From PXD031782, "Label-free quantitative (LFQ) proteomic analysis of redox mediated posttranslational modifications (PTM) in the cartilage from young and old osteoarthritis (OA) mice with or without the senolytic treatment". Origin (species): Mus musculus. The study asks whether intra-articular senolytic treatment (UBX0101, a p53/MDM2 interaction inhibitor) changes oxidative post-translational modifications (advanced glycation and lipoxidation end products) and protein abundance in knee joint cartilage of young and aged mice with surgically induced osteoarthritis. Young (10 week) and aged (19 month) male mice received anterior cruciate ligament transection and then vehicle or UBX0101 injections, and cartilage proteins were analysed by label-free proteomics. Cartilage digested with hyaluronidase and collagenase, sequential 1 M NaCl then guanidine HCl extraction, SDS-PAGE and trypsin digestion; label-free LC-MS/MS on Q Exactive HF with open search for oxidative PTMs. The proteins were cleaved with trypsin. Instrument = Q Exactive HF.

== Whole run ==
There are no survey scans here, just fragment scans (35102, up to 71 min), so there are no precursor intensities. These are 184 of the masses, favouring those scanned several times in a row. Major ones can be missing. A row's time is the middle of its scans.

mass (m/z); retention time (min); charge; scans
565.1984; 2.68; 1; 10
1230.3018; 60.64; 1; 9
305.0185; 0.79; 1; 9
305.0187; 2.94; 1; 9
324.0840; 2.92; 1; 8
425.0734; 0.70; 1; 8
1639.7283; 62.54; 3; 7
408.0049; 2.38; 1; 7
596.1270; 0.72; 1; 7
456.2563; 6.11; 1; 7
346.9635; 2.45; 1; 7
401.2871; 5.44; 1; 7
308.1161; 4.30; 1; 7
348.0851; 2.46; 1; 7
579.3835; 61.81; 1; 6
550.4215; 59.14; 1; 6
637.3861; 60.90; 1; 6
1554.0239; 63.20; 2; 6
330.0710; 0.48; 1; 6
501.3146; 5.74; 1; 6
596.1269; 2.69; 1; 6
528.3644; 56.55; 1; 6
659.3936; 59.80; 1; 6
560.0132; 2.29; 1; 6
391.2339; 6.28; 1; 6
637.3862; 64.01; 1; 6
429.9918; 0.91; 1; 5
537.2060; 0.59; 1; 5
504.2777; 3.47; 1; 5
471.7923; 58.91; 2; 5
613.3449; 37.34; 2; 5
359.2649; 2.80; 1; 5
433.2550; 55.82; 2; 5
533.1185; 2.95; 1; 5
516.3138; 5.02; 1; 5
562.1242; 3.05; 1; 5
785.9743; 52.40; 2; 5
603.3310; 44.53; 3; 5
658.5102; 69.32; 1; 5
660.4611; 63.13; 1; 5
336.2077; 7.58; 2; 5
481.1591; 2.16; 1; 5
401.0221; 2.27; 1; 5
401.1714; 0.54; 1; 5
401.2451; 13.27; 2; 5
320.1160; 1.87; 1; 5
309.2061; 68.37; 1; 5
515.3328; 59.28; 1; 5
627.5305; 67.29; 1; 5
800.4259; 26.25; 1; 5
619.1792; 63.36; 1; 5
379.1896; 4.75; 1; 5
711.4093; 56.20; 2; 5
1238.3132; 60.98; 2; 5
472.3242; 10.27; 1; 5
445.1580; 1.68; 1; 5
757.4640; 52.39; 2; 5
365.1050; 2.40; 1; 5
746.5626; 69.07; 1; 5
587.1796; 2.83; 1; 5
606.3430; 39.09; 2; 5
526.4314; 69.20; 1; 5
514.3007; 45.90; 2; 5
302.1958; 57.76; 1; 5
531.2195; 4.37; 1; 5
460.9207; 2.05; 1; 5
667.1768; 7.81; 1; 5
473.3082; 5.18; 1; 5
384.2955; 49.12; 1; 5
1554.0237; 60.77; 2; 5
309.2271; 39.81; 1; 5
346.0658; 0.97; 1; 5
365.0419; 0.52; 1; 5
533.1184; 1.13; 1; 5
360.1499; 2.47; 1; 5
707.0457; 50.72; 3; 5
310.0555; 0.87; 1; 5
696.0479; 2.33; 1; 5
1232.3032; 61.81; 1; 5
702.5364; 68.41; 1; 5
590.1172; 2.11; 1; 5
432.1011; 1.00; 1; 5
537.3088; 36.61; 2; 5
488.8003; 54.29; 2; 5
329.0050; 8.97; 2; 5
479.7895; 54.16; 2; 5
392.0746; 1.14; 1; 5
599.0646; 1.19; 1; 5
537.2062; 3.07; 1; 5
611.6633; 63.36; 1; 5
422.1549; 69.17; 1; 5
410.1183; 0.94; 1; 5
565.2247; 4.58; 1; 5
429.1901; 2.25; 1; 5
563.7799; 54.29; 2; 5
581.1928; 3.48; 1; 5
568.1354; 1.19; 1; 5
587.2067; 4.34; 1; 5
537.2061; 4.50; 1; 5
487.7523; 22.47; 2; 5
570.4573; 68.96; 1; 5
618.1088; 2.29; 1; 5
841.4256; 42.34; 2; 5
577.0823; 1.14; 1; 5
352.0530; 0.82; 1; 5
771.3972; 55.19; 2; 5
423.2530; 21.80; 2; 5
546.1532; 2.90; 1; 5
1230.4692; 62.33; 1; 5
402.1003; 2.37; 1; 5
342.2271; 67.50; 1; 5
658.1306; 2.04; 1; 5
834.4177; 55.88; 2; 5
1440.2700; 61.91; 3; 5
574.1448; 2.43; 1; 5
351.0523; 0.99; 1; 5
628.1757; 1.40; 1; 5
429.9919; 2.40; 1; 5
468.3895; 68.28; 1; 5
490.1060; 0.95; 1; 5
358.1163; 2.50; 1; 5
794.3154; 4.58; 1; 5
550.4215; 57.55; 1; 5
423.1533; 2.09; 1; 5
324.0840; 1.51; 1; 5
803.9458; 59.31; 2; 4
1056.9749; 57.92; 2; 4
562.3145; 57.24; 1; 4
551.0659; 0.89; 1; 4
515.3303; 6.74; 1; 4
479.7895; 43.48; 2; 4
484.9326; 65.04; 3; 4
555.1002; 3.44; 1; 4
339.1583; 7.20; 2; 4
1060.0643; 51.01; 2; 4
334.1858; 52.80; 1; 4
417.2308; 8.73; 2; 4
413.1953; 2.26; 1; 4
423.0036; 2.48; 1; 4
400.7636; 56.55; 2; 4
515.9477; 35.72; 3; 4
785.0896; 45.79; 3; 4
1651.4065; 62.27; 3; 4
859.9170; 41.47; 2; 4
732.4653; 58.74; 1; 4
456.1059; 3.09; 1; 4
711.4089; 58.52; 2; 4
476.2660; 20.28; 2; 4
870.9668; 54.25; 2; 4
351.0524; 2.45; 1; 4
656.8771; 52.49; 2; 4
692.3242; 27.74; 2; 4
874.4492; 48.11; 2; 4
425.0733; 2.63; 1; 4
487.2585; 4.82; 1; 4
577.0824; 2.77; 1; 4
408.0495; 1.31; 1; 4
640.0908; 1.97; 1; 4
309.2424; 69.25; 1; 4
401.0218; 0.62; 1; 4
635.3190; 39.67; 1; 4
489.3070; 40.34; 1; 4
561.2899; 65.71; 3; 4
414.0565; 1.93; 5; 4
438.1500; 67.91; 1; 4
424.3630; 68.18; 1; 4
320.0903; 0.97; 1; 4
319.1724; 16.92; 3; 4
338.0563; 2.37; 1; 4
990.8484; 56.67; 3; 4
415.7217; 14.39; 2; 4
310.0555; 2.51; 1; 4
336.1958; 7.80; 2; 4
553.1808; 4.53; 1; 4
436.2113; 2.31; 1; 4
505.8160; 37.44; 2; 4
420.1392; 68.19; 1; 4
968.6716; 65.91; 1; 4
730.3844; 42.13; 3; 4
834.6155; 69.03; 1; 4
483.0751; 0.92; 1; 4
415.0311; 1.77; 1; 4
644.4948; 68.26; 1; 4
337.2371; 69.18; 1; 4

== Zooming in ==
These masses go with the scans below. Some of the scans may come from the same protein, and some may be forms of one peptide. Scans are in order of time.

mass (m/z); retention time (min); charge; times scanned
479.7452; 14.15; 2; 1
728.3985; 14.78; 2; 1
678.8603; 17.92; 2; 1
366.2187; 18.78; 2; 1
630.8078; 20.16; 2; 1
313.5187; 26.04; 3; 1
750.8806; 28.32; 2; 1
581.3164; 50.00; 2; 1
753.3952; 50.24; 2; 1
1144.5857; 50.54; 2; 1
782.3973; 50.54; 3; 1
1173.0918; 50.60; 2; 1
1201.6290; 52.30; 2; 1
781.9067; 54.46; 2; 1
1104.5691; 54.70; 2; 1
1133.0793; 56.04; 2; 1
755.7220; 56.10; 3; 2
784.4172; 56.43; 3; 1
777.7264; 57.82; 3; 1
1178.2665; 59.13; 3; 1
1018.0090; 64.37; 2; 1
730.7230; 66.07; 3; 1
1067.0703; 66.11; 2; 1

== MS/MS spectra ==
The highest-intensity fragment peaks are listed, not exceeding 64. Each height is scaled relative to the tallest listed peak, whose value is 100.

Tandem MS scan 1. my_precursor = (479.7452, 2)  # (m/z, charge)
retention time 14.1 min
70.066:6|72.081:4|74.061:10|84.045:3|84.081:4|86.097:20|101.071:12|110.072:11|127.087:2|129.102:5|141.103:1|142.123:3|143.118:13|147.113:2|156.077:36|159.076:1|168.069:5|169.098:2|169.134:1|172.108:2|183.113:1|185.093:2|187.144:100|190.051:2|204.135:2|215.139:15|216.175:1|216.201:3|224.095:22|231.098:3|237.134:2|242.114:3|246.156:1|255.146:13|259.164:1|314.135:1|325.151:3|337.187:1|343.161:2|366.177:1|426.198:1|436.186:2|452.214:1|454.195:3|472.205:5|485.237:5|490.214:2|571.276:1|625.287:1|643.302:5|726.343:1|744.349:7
Peptide: TLTGTTEVH
Confidence: 99%
Runners-up: none in contention
Annotation:
mz,ion
156.077,y1
255.146,y2
485.237,y4
643.302,y6
744.349,y7
215.139,b2
237.134,y2-H2O
366.177,y3-H2O
625.287,y6-H2O
726.343,y7-H2O
74.061,a1
187.144,a2
159.076,int TG
231.098,int TE
72.081,imm V
84.045,imm E-H2O
86.097,imm L/I
110.072,imm H

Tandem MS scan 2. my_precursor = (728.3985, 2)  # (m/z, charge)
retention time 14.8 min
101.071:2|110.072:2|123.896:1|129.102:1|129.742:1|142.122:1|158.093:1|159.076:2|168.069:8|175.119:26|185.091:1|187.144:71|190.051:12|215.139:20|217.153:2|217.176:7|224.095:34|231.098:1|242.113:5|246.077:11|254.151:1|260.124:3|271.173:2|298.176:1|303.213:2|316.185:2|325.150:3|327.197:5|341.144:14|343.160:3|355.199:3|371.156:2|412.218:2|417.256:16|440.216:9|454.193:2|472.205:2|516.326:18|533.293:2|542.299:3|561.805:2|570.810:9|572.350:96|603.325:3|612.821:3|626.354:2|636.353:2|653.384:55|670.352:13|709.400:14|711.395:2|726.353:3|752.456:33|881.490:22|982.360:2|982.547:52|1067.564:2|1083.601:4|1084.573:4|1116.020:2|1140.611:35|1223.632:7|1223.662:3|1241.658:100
Against scan 1, the neutral mass is about 497.31 Da heavier. Shared peaks include that scan's b2. Moved by the same mass: that scan's y1 to 653.384 (y5 here), y2 to 752.456 (y6 here), y4 to 982.547 (y8 here), y6 to 1140.611 (y10 here), y7 to 1241.658 (y11 here).
Peptide: TLTGTTEVHVNKR
Confidence: 99%
Runners-up: none in contention
Annotation:
mz,ion
175.119,y1
303.213,y2
417.256,y3
516.326,y4
653.384,y5
752.456,y6
881.490,y7
982.547,y8
1083.601,y9
542.299,y9++
1140.611,y10
570.810,y10++
1241.658,y11
215.139,b2
316.185,b3
158.093,y1-NH3
636.353,y5-NH3
533.293,y9-H2O++
561.805,y10-H2O++
612.821,y11-NH3++
298.176,b3-H2O
355.199,b4-H2O
187.144,a2
159.076,int TG
231.098,int TE
242.113,int TGT-H2O
260.124,int TGT
110.072,imm H

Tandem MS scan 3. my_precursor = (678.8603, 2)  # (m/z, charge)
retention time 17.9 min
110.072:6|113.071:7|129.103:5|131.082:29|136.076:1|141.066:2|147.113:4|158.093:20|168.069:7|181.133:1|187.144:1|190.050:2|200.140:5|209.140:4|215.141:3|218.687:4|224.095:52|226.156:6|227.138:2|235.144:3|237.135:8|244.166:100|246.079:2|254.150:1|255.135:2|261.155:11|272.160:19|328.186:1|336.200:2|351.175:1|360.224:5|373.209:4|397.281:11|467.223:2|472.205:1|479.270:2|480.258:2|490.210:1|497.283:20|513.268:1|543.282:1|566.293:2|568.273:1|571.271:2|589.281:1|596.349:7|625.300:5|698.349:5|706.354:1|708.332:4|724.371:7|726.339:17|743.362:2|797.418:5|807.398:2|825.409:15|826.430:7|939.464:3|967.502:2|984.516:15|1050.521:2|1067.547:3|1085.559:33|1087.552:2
Peptide: [Carbamidomethyl]-TLTGTTEVHVNK
Confidence: 70%
Runners-up: none in contention
Annotation:
mz,ion
147.113,y1
261.155,y2
360.224,y3
497.283,y4
596.349,y5
984.516,y9
1085.559,y10
543.282,y10++
272.160,b2
373.209,b3
129.103,y1-H2O
479.270,y4-H2O
480.258,y4-NH3
1067.547,y10-H2O
254.150,b2-H2O
513.268,b5-H2O
743.362,b7-H2O
131.082,a1
244.166,a2
187.144,int LT-CO
209.140,int VH-CO
215.141,int LT
237.135,int VH
336.200,int VHV
351.175,int HVN
467.223,int TEVH
110.072,imm H

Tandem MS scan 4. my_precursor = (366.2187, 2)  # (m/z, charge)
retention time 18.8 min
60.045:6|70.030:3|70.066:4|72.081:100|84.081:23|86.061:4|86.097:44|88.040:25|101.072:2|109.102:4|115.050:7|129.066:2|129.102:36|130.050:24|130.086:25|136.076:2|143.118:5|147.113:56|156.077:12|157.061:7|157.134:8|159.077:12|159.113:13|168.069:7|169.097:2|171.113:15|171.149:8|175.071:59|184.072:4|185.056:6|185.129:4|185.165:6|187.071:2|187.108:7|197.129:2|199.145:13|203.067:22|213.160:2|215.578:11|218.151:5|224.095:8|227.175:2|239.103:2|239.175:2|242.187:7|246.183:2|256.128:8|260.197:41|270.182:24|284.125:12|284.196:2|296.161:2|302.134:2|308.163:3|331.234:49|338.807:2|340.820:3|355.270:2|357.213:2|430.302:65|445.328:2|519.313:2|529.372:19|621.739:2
Peptide: DSVVALK
Confidence: 95%
Runners-up: none in contention
Annotation:
mz,ion
147.113,y1
260.197,y2
331.234,y3
430.302,y4
529.372,y5
203.067,b2
302.134,b3
129.102,y1-H2O
130.086,y1-NH3
242.187,y2-H2O
185.056,b2-H2O
284.125,b3-H2O
88.040,a1
175.071,a2
357.213,parent-H2O++
143.118,int VA-CO
157.134,int AL-CO
159.113,int SV-CO
169.097,int SV-H2O
171.113,int VA
171.149,int VV-CO
185.129,int AL
187.108,int SV
199.145,int VV
270.182,int VVA
284.196,int VAL
60.045,imm S
72.081,imm V
84.081,imm K-NH3
86.097,imm L/I

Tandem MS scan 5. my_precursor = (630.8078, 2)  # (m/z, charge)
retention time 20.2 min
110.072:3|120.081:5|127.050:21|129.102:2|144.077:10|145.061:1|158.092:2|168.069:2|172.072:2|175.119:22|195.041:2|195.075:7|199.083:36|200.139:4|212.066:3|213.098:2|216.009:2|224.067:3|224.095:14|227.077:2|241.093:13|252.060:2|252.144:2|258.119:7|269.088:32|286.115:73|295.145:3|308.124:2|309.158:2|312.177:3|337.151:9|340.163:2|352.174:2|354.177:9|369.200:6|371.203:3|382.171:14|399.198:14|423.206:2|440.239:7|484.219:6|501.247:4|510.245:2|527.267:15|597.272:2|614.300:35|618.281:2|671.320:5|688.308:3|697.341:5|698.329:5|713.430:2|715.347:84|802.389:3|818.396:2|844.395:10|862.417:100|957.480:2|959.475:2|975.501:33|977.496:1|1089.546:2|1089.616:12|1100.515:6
Peptide: [Carbamidomethyl]-NNLFTSSAGHR
Confidence: 85%
Runners-up: none in contention
Annotation:
mz,ion
175.119,y1
312.177,y2
369.200,y3
440.239,y4
527.267,y5
614.300,y6
715.347,y7
862.417,y8
975.501,y9
1089.546,y10
172.072,b1
286.115,b2
399.198,b3
158.092,y1-NH3
352.174,y3-NH3
423.206,y4-NH3
510.245,y5-NH3
597.272,y6-NH3
697.341,y7-H2O
269.088,b2-NH3
382.171,b3-NH3
144.077,a1
258.119,a2
371.203,a3
110.072,imm H
120.081,imm F

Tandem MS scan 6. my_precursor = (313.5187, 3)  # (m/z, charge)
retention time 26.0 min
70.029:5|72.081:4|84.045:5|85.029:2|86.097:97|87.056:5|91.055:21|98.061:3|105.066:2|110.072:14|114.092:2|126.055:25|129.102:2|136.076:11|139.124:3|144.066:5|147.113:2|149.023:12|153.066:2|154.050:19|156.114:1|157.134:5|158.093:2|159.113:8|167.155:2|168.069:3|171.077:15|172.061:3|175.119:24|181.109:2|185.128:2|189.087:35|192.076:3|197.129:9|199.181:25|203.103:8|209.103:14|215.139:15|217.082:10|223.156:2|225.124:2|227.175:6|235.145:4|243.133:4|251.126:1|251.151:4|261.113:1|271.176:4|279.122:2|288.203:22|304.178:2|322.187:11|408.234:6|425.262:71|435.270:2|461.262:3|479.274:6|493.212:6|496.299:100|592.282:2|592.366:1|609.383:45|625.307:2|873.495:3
Peptide: SELLAHLR
Confidence: 99%
Runners-up: none in contention
Annotation:
mz,ion
175.119,y1
288.203,y2
425.262,y3
496.299,y4
609.383,y5
217.082,b2
158.093,y1-NH3
271.176,y2-NH3
408.234,y3-NH3
479.274,y4-NH3
189.087,a2
157.134,int LA-CO
181.109,int AH-CO
185.128,int LA
199.181,int LL-CO
209.103,int AH
215.139,int EL-CO
223.156,int HL-CO
225.124,int EL-H2O
227.175,int LL
243.133,int EL
251.151,int HL
322.187,int LAH
435.270,int LLAH
84.045,imm E-H2O
86.097,imm L/I
110.072,imm H

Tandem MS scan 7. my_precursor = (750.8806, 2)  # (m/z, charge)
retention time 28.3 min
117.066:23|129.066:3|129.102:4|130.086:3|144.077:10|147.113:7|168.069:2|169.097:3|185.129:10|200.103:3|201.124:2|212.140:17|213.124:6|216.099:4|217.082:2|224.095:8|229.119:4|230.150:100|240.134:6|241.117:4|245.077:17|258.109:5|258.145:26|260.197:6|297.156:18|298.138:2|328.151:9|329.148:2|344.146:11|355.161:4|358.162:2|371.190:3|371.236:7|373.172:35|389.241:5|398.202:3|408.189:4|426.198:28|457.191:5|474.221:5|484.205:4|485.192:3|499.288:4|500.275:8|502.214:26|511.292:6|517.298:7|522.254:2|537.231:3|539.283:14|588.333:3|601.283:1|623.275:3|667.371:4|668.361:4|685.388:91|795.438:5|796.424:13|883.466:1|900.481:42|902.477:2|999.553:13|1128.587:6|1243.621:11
Peptide: [Carbamidomethyl]-SLDEVSQPAQELK
Confidence: 70%
Runners-up: none in contention
Annotation:
mz,ion
147.113,y1
260.197,y2
389.241,y3
517.298,y4
588.333,y5
685.388,y6
900.481,y8
999.553,y9
500.275,y9++
1128.587,y10
1243.621,y11
258.145,b2
373.172,b3
502.214,b4
601.283,b5
129.102,y1-H2O
130.086,y1-NH3
499.288,y4-H2O
667.371,y6-H2O
668.361,y6-NH3
795.438,y7-H2O
796.424,y7-NH3
240.134,b2-H2O
355.161,b3-H2O
484.205,b4-H2O
117.066,a1
230.150,a2
474.221,a4
169.097,int PA
200.103,int AQ
201.124,int LD-CO
216.099,int SQ
217.082,int DE-CO
229.119,int LD
245.077,int DE
258.109,int QE
297.156,int QPA
329.148,int AQE
344.146,int DEV
358.162,int LDE
371.190,int QEL
426.198,int PAQE
539.283,int PAQEL

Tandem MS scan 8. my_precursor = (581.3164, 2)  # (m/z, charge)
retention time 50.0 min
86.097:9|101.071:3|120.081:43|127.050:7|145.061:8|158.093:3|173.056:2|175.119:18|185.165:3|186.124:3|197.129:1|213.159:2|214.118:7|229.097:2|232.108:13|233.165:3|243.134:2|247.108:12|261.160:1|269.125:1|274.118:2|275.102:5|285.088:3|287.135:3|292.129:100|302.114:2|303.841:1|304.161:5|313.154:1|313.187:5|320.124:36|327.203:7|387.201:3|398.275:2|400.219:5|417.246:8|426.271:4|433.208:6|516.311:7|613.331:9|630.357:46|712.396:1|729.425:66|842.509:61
Peptide: [Carbamidomethyl]-DFLVNVLER
Confidence: 85%
Runners-up: none in contention
Annotation:
mz,ion
175.119,y1
304.161,y2
417.246,y3
516.311,y4
630.357,y5
729.425,y6
842.509,y7
173.056,b1
320.124,b2
433.208,b3
158.093,y1-NH3
287.135,y2-NH3
400.219,y3-NH3
613.331,y5-NH3
712.396,y6-NH3
302.114,b2-H2O
145.061,a1
292.129,a2
185.165,int LV-CO
186.124,int VN-CO
213.159,int LV
214.118,int VN
233.165,int FL-CO
243.134,int LE
261.160,int FL
313.187,int VNV
327.203,int LVN
426.271,int LVNV
86.097,imm L/I
120.081,imm F

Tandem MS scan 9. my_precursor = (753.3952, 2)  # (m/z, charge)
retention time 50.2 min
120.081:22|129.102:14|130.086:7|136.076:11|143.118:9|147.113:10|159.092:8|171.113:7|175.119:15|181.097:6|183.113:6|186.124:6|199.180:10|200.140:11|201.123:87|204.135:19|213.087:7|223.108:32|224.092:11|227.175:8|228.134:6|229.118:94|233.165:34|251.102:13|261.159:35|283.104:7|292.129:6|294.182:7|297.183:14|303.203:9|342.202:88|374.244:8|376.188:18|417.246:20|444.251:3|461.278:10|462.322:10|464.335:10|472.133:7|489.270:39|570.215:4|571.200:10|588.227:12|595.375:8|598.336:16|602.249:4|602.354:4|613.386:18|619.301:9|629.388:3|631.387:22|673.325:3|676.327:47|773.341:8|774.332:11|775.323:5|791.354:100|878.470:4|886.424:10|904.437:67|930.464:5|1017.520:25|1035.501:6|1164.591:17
Peptide: DIIFLLDGSDNVGK
Confidence: 99%
Runners-up: none in contention
Annotation:
mz,ion
147.113,y1
204.135,y2
303.203,y3
417.246,y4
619.301,y6
676.327,y7
791.354,y8
904.437,y9
1017.520,y10
1164.591,y11
229.118,b2
342.202,b3
489.270,b4
602.354,b5
129.102,y1-H2O
130.086,y1-NH3
186.124,y2-H2O
773.341,y8-H2O
774.332,y8-NH3
886.424,y9-H2O
201.123,a2
461.278,a4
199.180,int II-CO
227.175,int II
233.165,int IF-CO
261.159,int IF
374.244,int IIF
120.081,imm F

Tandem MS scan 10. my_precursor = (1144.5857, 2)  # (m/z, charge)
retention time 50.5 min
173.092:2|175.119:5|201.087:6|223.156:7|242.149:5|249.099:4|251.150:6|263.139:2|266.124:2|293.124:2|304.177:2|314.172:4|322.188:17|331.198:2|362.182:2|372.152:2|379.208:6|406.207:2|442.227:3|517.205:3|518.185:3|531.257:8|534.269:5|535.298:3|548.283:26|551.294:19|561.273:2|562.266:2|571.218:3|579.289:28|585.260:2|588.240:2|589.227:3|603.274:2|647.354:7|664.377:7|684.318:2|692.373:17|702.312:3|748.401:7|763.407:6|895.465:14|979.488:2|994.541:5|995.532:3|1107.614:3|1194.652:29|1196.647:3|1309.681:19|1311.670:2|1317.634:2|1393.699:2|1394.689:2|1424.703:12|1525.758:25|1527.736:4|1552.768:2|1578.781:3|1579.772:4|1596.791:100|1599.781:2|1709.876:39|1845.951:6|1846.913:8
Peptide: AELQHIATDDSLVFTVPEFR
Confidence: 99%
Runners-up: none in contention
Annotation:
mz,ion
175.119,y1
322.188,y2
548.283,y4
647.354,y5
748.401,y6
895.465,y7
994.541,y8
1107.614,y9
1194.652,y10
1309.681,y11
1424.703,y12
1525.758,y13
1596.791,y14
1709.876,y15
1846.913,y16
201.087,b2
314.172,b3
442.227,b4
579.289,b5
692.373,b6
763.407,b7
979.488,b9
1393.699,b13
304.177,y2-H2O
531.257,y4-NH3
1578.781,y14-H2O
1579.772,y14-NH3
561.273,b5-H2O
562.266,b5-NH3
173.092,a2
551.294,a5
664.377,a6
223.156,int HI-CO
242.149,int LQ
251.150,int HI
266.124,int QH
379.208,int LQH

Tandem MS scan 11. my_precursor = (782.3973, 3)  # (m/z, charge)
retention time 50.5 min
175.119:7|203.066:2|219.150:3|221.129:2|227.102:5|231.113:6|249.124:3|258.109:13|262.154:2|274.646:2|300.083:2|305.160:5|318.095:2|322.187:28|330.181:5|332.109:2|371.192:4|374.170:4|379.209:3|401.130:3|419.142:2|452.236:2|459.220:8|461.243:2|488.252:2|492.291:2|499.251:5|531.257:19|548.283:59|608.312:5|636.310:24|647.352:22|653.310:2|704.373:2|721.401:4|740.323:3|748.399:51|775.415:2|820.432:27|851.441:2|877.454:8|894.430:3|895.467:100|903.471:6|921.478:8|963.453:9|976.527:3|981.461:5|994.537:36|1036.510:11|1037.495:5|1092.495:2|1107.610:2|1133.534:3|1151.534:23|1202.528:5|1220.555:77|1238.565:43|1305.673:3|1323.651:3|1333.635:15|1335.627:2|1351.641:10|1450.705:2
Relative to scan 10, the neutral mass is about 57.01 Da heavier. Shared peaks include scan 10's y1, y2, y4, y5, y6, y7, y8 and y9. Moved by the same mass: scan 10's b3 to 371.192, b4 to 499.251, b5 to 636.310, b7 to 820.432, b9 to 1036.510.
Peptide: [Carbamidomethyl]-AELQHIATDDSLVFTVPEFR
Confidence: 60%
Runners-up: AE[Carbamidomethyl]LQHIATDDSLVFTVPEFR, probability 10%
These differ only in where the modification sits.
Annotation for the first candidate:
mz,ion
175.119,y1
322.187,y2
548.283,y4
274.646,y4++
647.352,y5
748.399,y6
895.467,y7
994.537,y8
1107.610,y9
258.109,b2
371.192,b3
499.251,b4
636.310,b5
820.432,b7
921.478,b8
461.243,b8++
1036.510,b9
1151.534,b10
1238.565,b11
1351.641,b12
1450.705,b13
305.160,y2-NH3
531.257,y4-NH3
877.454,y7-H2O
976.527,y8-H2O
903.471,b8-H2O
452.236,b8-H2O++
1220.555,b11-H2O
1333.635,b12-H2O
608.312,a5
1323.651,a12
203.066,int DS
221.129,int FT-CO
227.102,int PE
231.113,int FT-H2O
249.124,int FT
300.083,int DDS-H2O
318.095,int DDS
332.109,int TDD
374.170,int PEF
379.209,int LQH
419.142,int TDDS
492.291,int LQHI

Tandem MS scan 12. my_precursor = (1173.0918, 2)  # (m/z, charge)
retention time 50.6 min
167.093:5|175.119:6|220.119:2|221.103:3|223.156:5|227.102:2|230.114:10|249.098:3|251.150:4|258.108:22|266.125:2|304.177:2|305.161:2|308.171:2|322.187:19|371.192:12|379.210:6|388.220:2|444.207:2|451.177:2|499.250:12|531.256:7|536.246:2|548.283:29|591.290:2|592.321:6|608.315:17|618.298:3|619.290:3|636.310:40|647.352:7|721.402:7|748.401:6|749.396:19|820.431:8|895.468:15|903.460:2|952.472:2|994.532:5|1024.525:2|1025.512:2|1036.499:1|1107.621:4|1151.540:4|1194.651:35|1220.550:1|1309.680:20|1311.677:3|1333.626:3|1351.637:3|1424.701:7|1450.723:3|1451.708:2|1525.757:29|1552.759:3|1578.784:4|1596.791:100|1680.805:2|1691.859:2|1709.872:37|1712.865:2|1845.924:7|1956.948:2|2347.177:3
Against scan 10, the neutral mass is about 57.01 Da heavier. The peaks in common include that scan's y8, y9, y10, y11, y12, y13, y14 and y15. Moved by the same mass: scan 10's b3 to 371.192, b4 to 499.250, b5 to 636.310, b6 to 749.396, b7 to 820.431.
Peptide: [Carbamidomethyl]-AELQHIATDDSLVFTVPEFR
Confidence: 75%
Runners-up: none in contention
Annotation:
mz,ion
175.119,y1
322.187,y2
548.283,y4
647.352,y5
748.401,y6
895.468,y7
994.532,y8
1107.621,y9
1194.651,y10
1309.680,y11
1424.701,y12
1525.757,y13
1596.791,y14
1709.872,y15
258.108,b2
371.192,b3
499.250,b4
636.310,b5
749.396,b6
820.431,b7
1036.499,b9
1151.540,b10
1450.723,b13
304.177,y2-H2O
305.161,y2-NH3
531.256,y4-NH3
1578.784,y14-H2O
1691.859,y15-H2O
618.298,b5-H2O
903.460,b8-H2O
1220.550,b11-H2O
230.114,a2
608.315,a5
721.402,a6
223.156,int HI-CO
227.102,int PE
251.150,int HI
266.125,int QH
379.210,int LQH

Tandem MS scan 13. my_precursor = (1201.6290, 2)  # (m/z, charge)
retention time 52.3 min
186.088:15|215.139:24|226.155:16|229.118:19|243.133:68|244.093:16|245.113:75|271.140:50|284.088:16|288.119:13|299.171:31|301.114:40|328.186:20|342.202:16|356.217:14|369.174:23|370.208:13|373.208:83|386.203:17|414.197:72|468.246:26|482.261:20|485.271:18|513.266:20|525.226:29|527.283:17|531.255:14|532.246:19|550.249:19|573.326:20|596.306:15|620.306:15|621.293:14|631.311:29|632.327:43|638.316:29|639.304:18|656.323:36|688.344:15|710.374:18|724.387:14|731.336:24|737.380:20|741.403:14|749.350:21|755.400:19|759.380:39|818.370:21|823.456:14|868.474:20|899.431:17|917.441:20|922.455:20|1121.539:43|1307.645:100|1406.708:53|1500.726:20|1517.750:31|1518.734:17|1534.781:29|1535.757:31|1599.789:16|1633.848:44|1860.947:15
Peptide: LEIGQDLVQVSVAQYADTVKPE
Confidence: 99%
Runners-up: none in contention
Annotation:
mz,ion
245.113,y2
373.208,y3
573.326,y5
688.344,y6
759.380,y7
922.455,y8
1121.539,y10
1307.645,y12
1406.708,y13
1534.781,y14
1633.848,y15
243.133,b2
356.217,b3
656.323,b6
868.474,b8
1517.750,y14-NH3
638.316,b6-H2O
639.304,b6-NH3
215.139,a2
186.088,int GQ
226.155,int KP
229.118,int DL
244.093,int QD
288.119,int ADT
299.171,int IGQ
301.114,int GQD
328.186,int DLV
386.203,int SVAQ
414.197,int IGQD

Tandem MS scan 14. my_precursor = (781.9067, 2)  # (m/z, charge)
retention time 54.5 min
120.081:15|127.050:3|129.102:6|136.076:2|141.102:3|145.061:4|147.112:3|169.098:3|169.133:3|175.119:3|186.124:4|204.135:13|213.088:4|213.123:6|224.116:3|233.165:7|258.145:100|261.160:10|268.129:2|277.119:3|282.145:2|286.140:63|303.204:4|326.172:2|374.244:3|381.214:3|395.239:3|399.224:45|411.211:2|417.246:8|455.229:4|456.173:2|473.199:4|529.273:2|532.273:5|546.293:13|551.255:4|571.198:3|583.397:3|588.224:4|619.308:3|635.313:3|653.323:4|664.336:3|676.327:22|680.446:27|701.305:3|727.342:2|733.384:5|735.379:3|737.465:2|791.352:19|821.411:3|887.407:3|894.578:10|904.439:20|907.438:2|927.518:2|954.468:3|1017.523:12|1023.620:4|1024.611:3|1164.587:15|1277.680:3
Compared with scan 9, the neutral mass is about 57.02 Da heavier. The peaks in common include scan 9's y3, y4, y6, y7, y8, y9, y10 and y11. Shifted by that mass: that scan's b2 to 286.140, b3 to 399.224, b4 to 546.293.
Peptide: [Carbamidomethyl]-DIIFLLDGSDNVGK
Confidence: 70%
Runners-up: none in contention
Annotation:
mz,ion
147.112,y1
204.135,y2
303.204,y3
417.246,y4
532.273,y5
619.308,y6
676.327,y7
791.352,y8
904.439,y9
1017.523,y10
1164.587,y11
1277.680,y12
286.140,b2
399.224,b3
546.293,b4
129.102,y1-H2O
186.124,y2-H2O
887.407,y9-NH3
268.129,b2-H2O
381.214,b3-H2O
145.061,a1
258.145,a2
233.165,int IF-CO
261.160,int IF
374.244,int IIF
120.081,imm F

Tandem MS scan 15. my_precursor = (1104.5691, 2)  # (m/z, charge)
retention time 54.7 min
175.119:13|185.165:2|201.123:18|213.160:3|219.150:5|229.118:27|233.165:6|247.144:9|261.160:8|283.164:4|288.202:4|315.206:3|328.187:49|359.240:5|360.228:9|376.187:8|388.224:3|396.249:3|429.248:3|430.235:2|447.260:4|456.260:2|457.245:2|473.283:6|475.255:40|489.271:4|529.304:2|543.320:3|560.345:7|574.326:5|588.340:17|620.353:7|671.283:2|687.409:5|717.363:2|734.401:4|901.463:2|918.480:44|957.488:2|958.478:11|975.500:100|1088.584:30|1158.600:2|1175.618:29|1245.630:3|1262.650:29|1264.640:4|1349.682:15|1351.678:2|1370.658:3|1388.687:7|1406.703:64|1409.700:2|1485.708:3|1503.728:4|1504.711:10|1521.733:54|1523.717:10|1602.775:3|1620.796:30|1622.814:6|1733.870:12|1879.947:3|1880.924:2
Peptide: DIVFLVDGSSSLGPSNFNAIR
Confidence: 99%
Runners-up: none in contention
Annotation:
mz,ion
175.119,y1
288.202,y2
359.240,y3
473.283,y4
620.353,y5
734.401,y6
918.480,y8
975.500,y9
1088.584,y10
1175.618,y11
1262.650,y12
1349.682,y13
1406.703,y14
1521.733,y15
1620.796,y16
1733.870,y17
229.118,b2
328.187,b3
475.255,b4
588.340,b5
687.409,b6
456.260,y4-NH3
717.363,y6-NH3
957.488,y9-H2O
958.478,y9-NH3
1158.600,y11-NH3
1245.630,y12-NH3
1388.687,y14-H2O
1503.728,y15-H2O
1504.711,y15-NH3
1602.775,y16-H2O
457.245,b4-H2O
201.123,a2
447.260,a4
560.345,a5
185.165,int IV-CO
213.160,int IV
219.150,int VF-CO
233.165,int FL-CO
247.144,int VF
261.160,int FL
360.228,int IVF

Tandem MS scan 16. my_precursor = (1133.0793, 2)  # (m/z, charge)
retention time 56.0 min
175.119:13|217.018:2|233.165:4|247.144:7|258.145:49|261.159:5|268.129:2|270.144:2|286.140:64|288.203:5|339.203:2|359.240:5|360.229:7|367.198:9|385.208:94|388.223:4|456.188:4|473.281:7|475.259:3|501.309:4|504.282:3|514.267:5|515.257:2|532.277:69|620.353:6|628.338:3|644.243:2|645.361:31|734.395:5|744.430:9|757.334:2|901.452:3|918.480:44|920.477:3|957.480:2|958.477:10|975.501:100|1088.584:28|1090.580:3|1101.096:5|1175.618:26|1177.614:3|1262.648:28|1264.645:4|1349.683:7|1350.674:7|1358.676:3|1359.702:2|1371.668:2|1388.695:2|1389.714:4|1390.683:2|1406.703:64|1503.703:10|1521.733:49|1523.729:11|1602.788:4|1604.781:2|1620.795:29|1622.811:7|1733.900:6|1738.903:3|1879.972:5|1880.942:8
Compared with scan 15, this peptide measures about 57.02 Da heavier. Recurring here: that scan's y9, y10, y11, y12, y13, y14, y15 and y16. Moved by the same mass: scan 15's b2 to 286.140, b3 to 385.208, b4 to 532.277, b5 to 645.361, b6 to 744.430.
Peptide: [Carbamidomethyl]-DIVFLVDGSSSLGPSNFNAIR
Confidence: 55%
Runners-up: D[Carbamidomethyl]IVFLVDGSSSLGPSNFNAIR, probability 10%
These differ only in where the modification sits.
Annotation for the first candidate:
mz,ion
175.119,y1
288.203,y2
359.240,y3
473.281,y4
620.353,y5
734.395,y6
918.480,y8
975.501,y9
1088.584,y10
1175.618,y11
1262.648,y12
1349.683,y13
1406.703,y14
1521.733,y15
1620.795,y16
1880.942,y18
286.140,b2
385.208,b3
532.277,b4
645.361,b5
744.430,b6
901.452,y8-NH3
958.477,y9-NH3
1388.695,y14-H2O
1602.788,y16-H2O
268.129,b2-H2O
367.198,b3-H2O
514.267,b4-H2O
258.145,a2
504.282,a4
233.165,int FL-CO
247.144,int VF
261.159,int FL
360.229,int IVF
475.259,int FLVD

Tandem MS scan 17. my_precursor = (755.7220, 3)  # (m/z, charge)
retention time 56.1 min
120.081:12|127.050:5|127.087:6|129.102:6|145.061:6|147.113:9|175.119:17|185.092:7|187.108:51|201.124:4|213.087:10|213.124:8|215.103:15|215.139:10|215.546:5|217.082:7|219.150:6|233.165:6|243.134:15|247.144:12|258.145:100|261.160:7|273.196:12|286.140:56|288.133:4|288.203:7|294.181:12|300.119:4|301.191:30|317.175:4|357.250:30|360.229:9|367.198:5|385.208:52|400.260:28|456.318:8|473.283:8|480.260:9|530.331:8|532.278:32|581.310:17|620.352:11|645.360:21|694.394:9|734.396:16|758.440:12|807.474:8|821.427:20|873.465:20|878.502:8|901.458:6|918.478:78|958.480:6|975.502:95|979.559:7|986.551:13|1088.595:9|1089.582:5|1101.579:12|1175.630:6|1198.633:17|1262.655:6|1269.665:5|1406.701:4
Compared with scan 15, this peptide measures about 57.02 Da heavier. The peaks in common include scan 15's y5, y6, y8, y9, y10, y11, y12 and y14. Shifted by that mass: that scan's b2 to 286.140, b3 to 385.208, b4 to 532.278, b5 to 645.360.
Peptide: [Carbamidomethyl]-DIVFLVDGSSSLGPSNFNAIR
Confidence: 70%
Runners-up: none in contention
Annotation:
mz,ion
175.119,y1
288.203,y2
473.283,y4
620.352,y5
734.396,y6
821.427,y7
918.478,y8
975.502,y9
1088.595,y10
1175.630,y11
1262.655,y12
1406.701,y14
286.140,b2
385.208,b3
532.278,b4
645.360,b5
901.458,y8-NH3
958.480,y9-NH3
367.198,b3-H2O
145.061,a1
258.145,a2
185.092,int PS
187.108,int VD-CO
201.124,int SL
215.103,int VD
219.150,int VF-CO
233.165,int FL-CO
247.144,int VF
261.160,int FL
360.229,int IVF
120.081,imm F

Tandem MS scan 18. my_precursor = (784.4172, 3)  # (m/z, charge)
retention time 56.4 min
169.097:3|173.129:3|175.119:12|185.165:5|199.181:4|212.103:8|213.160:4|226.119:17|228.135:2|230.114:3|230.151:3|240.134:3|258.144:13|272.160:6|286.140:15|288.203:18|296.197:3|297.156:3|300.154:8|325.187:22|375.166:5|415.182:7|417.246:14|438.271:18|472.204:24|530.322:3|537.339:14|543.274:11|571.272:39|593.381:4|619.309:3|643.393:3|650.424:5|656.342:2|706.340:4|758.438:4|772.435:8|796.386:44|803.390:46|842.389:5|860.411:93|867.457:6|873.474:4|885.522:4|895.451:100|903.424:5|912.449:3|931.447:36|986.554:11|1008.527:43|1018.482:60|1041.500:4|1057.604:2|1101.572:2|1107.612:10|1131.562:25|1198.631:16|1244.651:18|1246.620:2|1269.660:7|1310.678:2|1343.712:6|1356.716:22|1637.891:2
Peptide: [Carbamidomethyl]-VEEGVPQVLVLISAGPSSDEIR
Confidence: 75%
Runners-up: none in contention
Annotation:
mz,ion
175.119,y1
288.203,y2
417.246,y3
619.309,y5
706.340,y6
803.390,y7
860.411,y8
931.447,y9
1018.482,y10
1131.562,y11
1244.651,y12
1343.712,y13
286.140,b2
415.182,b3
472.204,b4
571.272,b5
796.386,b7
895.451,b8
1008.527,b9
1107.612,b10
258.144,a2
543.274,a5
867.457,a8
185.165,int VL-CO
213.160,int VL
226.119,int PQ
228.135,int QV
272.160,int ISA
325.187,int VPQ
438.271,int PQVL
537.339,int PQVLV
650.424,int PQVLVL

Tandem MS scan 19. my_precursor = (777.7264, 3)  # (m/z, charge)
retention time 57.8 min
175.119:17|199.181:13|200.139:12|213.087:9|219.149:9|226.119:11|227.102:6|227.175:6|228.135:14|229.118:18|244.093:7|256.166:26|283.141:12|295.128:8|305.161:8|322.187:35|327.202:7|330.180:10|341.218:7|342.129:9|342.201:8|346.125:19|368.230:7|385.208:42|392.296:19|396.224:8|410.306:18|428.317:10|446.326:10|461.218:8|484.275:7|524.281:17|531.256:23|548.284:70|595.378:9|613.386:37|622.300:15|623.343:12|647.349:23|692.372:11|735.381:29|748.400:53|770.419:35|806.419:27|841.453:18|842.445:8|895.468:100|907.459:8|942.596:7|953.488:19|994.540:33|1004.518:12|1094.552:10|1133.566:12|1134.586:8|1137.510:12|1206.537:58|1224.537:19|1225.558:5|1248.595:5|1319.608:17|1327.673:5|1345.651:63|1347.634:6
Against scan 10, this peptide measures about 43.00 Da heavier. Shared peaks include scan 10's y1, y2, y4, y5, y6, y7 and y8. Moved by the same mass: that scan's b2 to 244.093, b5 to 622.300, b6 to 735.381, b7 to 806.419.
Peptide: [Carbamyl]-AELQHIATDDSLVFTVPEFR
Confidence: 75%
Runners-up: none in contention
Annotation:
mz,ion
175.119,y1
322.187,y2
226.119,y3++
548.284,y4
647.349,y5
748.400,y6
895.468,y7
994.540,y8
244.093,b2
622.300,b5
735.381,b6
806.419,b7
907.459,b8
1137.510,b10
1224.537,b11
305.161,y2-NH3
531.256,y4-NH3
1206.537,b11-H2O
1319.608,b12-H2O
227.102,int PE

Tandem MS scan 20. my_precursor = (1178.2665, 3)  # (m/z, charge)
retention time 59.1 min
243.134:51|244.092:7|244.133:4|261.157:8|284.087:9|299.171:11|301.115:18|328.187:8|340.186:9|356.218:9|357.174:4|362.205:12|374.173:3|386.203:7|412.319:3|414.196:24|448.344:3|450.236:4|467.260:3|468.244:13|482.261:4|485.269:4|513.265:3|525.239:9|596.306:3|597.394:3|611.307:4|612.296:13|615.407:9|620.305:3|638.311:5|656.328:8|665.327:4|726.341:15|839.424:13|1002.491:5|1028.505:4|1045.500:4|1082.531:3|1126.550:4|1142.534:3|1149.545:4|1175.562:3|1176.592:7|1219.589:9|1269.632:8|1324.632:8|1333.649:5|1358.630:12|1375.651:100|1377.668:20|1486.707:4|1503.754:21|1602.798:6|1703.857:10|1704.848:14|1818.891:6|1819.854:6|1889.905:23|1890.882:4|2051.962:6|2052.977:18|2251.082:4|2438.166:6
Against scan 13, this peptide measures about 1130.53 Da heavier. Shared peaks include that scan's b2, b3 and b6. Shifted by that mass: that scan's y2 to 1375.651 (y11 here), y3 to 1503.754 (y12 here), y5 to 1703.857 (y14 here), y6 to 1818.891 (y15 here), y7 to 1889.905 (y16 here).
Peptide: LEIGQDLVQVSVAQYADTVKPEFYLNSYTNK
Confidence: 99%
Runners-up: none in contention
Annotation:
mz,ion
261.157,y2
362.205,y3
612.296,y5
726.341,y6
839.424,y7
1002.491,y8
1149.545,y9
1375.651,y11
1503.754,y12
1602.798,y13
1703.857,y14
1818.891,y15
1889.905,y16
2052.977,y17
1126.550,y19++
2438.166,y21
1219.589,y21++
243.134,b2
356.218,b3
656.328,b6
244.133,y2-NH3
1358.630,y11-NH3
1486.707,y12-NH3
1082.531,y18-NH3++
1324.632,y23-NH3++
638.311,b6-H2O
244.092,int QD
299.171,int IGQ
301.115,int GQD
328.187,int DLV
357.174,int QDL
374.173,int PEF
386.203,int SVAQ
414.196,int IGQD
1704.848,y14 M+1

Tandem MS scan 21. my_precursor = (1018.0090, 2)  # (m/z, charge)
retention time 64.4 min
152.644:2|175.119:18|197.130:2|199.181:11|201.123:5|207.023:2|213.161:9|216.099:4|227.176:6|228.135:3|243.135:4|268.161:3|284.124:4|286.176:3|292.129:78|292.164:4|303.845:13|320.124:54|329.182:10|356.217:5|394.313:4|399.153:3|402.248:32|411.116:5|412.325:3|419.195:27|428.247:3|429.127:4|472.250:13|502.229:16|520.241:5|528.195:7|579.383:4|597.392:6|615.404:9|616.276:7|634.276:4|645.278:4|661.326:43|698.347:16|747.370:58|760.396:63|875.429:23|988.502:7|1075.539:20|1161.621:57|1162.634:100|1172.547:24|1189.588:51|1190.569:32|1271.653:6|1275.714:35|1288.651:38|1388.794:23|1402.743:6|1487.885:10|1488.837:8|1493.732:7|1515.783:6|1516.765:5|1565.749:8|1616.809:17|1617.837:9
Peptide: [Carbamidomethyl]-DFVTNLVNSLDVGSDNIR
Confidence: 70%
Runners-up: none in contention
Annotation:
mz,ion
175.119,y1
402.248,y3
661.326,y6
760.396,y7
875.429,y8
988.502,y9
1075.539,y10
1189.588,y11
1288.651,y12
1515.783,y14
1616.809,y15
320.124,b2
419.195,b3
520.241,b4
634.276,b5
747.370,b6
1172.547,y11-NH3
502.229,b4-H2O
616.276,b5-H2O
292.129,a2
201.123,int VT
213.161,int LV
216.099,int TN
228.135,int NL
329.182,int TNL

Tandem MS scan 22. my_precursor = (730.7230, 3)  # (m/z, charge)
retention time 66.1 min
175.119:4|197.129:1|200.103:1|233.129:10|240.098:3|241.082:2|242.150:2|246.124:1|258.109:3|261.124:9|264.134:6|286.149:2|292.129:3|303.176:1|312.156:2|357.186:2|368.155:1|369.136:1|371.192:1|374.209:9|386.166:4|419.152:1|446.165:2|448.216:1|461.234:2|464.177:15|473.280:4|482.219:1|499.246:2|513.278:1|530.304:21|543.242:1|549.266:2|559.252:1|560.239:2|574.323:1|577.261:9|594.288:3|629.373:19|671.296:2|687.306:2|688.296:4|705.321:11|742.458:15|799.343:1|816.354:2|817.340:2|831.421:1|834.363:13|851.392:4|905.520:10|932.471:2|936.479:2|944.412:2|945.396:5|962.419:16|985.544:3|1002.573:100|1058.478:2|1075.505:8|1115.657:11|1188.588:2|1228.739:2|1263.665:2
Peptide: [Carbamidomethyl]-SFGDLQEQILPYLVGVAQR
Confidence: 70%
Runners-up: none in contention
Annotation:
mz,ion
175.119,y1
303.176,y2
473.280,y4
530.304,y5
629.373,y6
742.458,y7
905.520,y8
1002.573,y9
1115.657,y10
1228.739,y11
292.129,b2
464.177,b4
577.261,b5
705.321,b6
834.363,b7
962.419,b8
1075.505,b9
1188.588,b10
286.149,y2-NH3
357.186,y3-NH3
513.278,y5-NH3
985.544,y9-NH3
446.165,b4-H2O
559.252,b5-H2O
687.306,b6-H2O
688.296,b6-NH3
816.354,b7-H2O
817.340,b7-NH3
944.412,b8-H2O
945.396,b8-NH3
1058.478,b9-NH3
264.134,a2
549.266,a5
200.103,int AQ
233.129,int PY-CO
240.098,int QE-H2O
242.150,int LQ
258.109,int QE
261.124,int PY
368.155,int QEQ-H2O
371.192,int LQE
374.209,int LPY
386.166,int QEQ

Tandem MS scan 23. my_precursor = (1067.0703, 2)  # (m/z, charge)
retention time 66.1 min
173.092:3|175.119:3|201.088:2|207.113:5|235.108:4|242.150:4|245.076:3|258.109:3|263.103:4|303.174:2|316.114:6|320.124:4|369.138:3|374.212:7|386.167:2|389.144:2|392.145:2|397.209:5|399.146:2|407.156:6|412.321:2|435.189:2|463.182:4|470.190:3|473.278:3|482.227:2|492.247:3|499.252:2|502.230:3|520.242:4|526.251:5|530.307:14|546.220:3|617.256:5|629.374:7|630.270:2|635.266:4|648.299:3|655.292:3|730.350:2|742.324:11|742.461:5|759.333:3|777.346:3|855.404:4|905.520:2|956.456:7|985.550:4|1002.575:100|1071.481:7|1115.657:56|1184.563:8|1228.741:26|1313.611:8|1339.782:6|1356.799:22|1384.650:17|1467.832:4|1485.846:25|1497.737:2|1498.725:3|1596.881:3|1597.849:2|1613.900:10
Peptide: SFGDLQEQILPYLVGVAQR
Confidence: 99%
Runners-up: none in contention
Annotation:
mz,ion
175.119,y1
303.174,y2
374.212,y3
473.278,y4
530.307,y5
629.374,y6
742.461,y7
905.520,y8
1002.575,y9
1115.657,y10
1228.741,y11
1356.799,y12
1485.846,y13
1613.900,y14
235.108,b2
407.156,b4
520.242,b5
648.299,b6
777.346,b7
985.550,y9-NH3
1339.782,y12-NH3
1467.832,y13-H2O
1596.881,y14-NH3
389.144,b4-H2O
502.230,b5-H2O
759.333,b7-H2O
207.113,a2
492.247,a5
242.150,int LQ
258.109,int QE
320.124,int FGD
386.167,int QEQ
499.252,int LQEQ

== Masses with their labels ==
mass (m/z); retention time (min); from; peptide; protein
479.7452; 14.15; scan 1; TLTGTTEVH; Col6a3
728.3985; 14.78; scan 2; TLTGTTEVHVNKR; Col6a3
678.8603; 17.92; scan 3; [Carbamidomethyl]-TLTGTTEVHVNK (uncertain); Col6a3, if the peptide is right
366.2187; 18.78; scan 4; DSVVALK; Col6a3
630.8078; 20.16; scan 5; [Carbamidomethyl]-NNLFTSSAGHR; Col6a3
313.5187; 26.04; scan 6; SELLAHLR; Col6a3
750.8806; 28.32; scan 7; [Carbamidomethyl]-SLDEVSQPAQELK (uncertain); Col6a3, if the peptide is right
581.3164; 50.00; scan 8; [Carbamidomethyl]-DFLVNVLER; Col6a3
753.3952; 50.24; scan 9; DIIFLLDGSDNVGK; Col6a3
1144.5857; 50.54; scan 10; AELQHIATDDSLVFTVPEFR; Col6a3
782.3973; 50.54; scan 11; [Carbamidomethyl]-AELQHIATDDSLVFTVPEFR (uncertain); Col6a3, if the peptide is right
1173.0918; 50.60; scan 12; [Carbamidomethyl]-AELQHIATDDSLVFTVPEFR (uncertain); Col6a3, if the peptide is right
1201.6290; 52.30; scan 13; LEIGQDLVQVSVAQYADTVKPE; Col6a3
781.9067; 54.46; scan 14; [Carbamidomethyl]-DIIFLLDGSDNVGK (uncertain); Col6a3, if the peptide is right
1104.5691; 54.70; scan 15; DIVFLVDGSSSLGPSNFNAIR; Col6a3
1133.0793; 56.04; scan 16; [Carbamidomethyl]-DIVFLVDGSSSLGPSNFNAIR (uncertain); Col6a3, if the peptide is right
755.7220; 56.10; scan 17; [Carbamidomethyl]-DIVFLVDGSSSLGPSNFNAIR (uncertain); Col6a3, if the peptide is right
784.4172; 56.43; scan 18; [Carbamidomethyl]-VEEGVPQVLVLISAGPSSDEIR (uncertain); Col6a3, if the peptide is right
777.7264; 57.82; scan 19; [Carbamyl]-AELQHIATDDSLVFTVPEFR (uncertain); Col6a3, if the peptide is right
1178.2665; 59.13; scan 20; LEIGQDLVQVSVAQYADTVKPEFYLNSYTNK; Col6a3
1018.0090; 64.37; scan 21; [Carbamidomethyl]-DFVTNLVNSLDVGSDNIR (uncertain); Col6a3, if the peptide is right
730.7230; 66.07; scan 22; [Carbamidomethyl]-SFGDLQEQILPYLVGVAQR (uncertain); Col6a3, if the peptide is right
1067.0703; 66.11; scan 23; SFGDLQEQILPYLVGVAQR; Col6a3

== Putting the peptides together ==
- Scans 1, 2, 4, 5, 6, 8, 9, 10, 13, 15, 20 and 23: 12 peptides of Collagen alpha-3(VI) chain (Col6a3, E9PWQ3). These scans cover residues 262-270, 363-369, 386-424, 444-464, 474-504, 533-543, 625-651 and 699-706 of its 3284 residues. Scans 3, 7, 11, 12, 14, 16, 17, 18, 19, 21 and 22 may belong here too.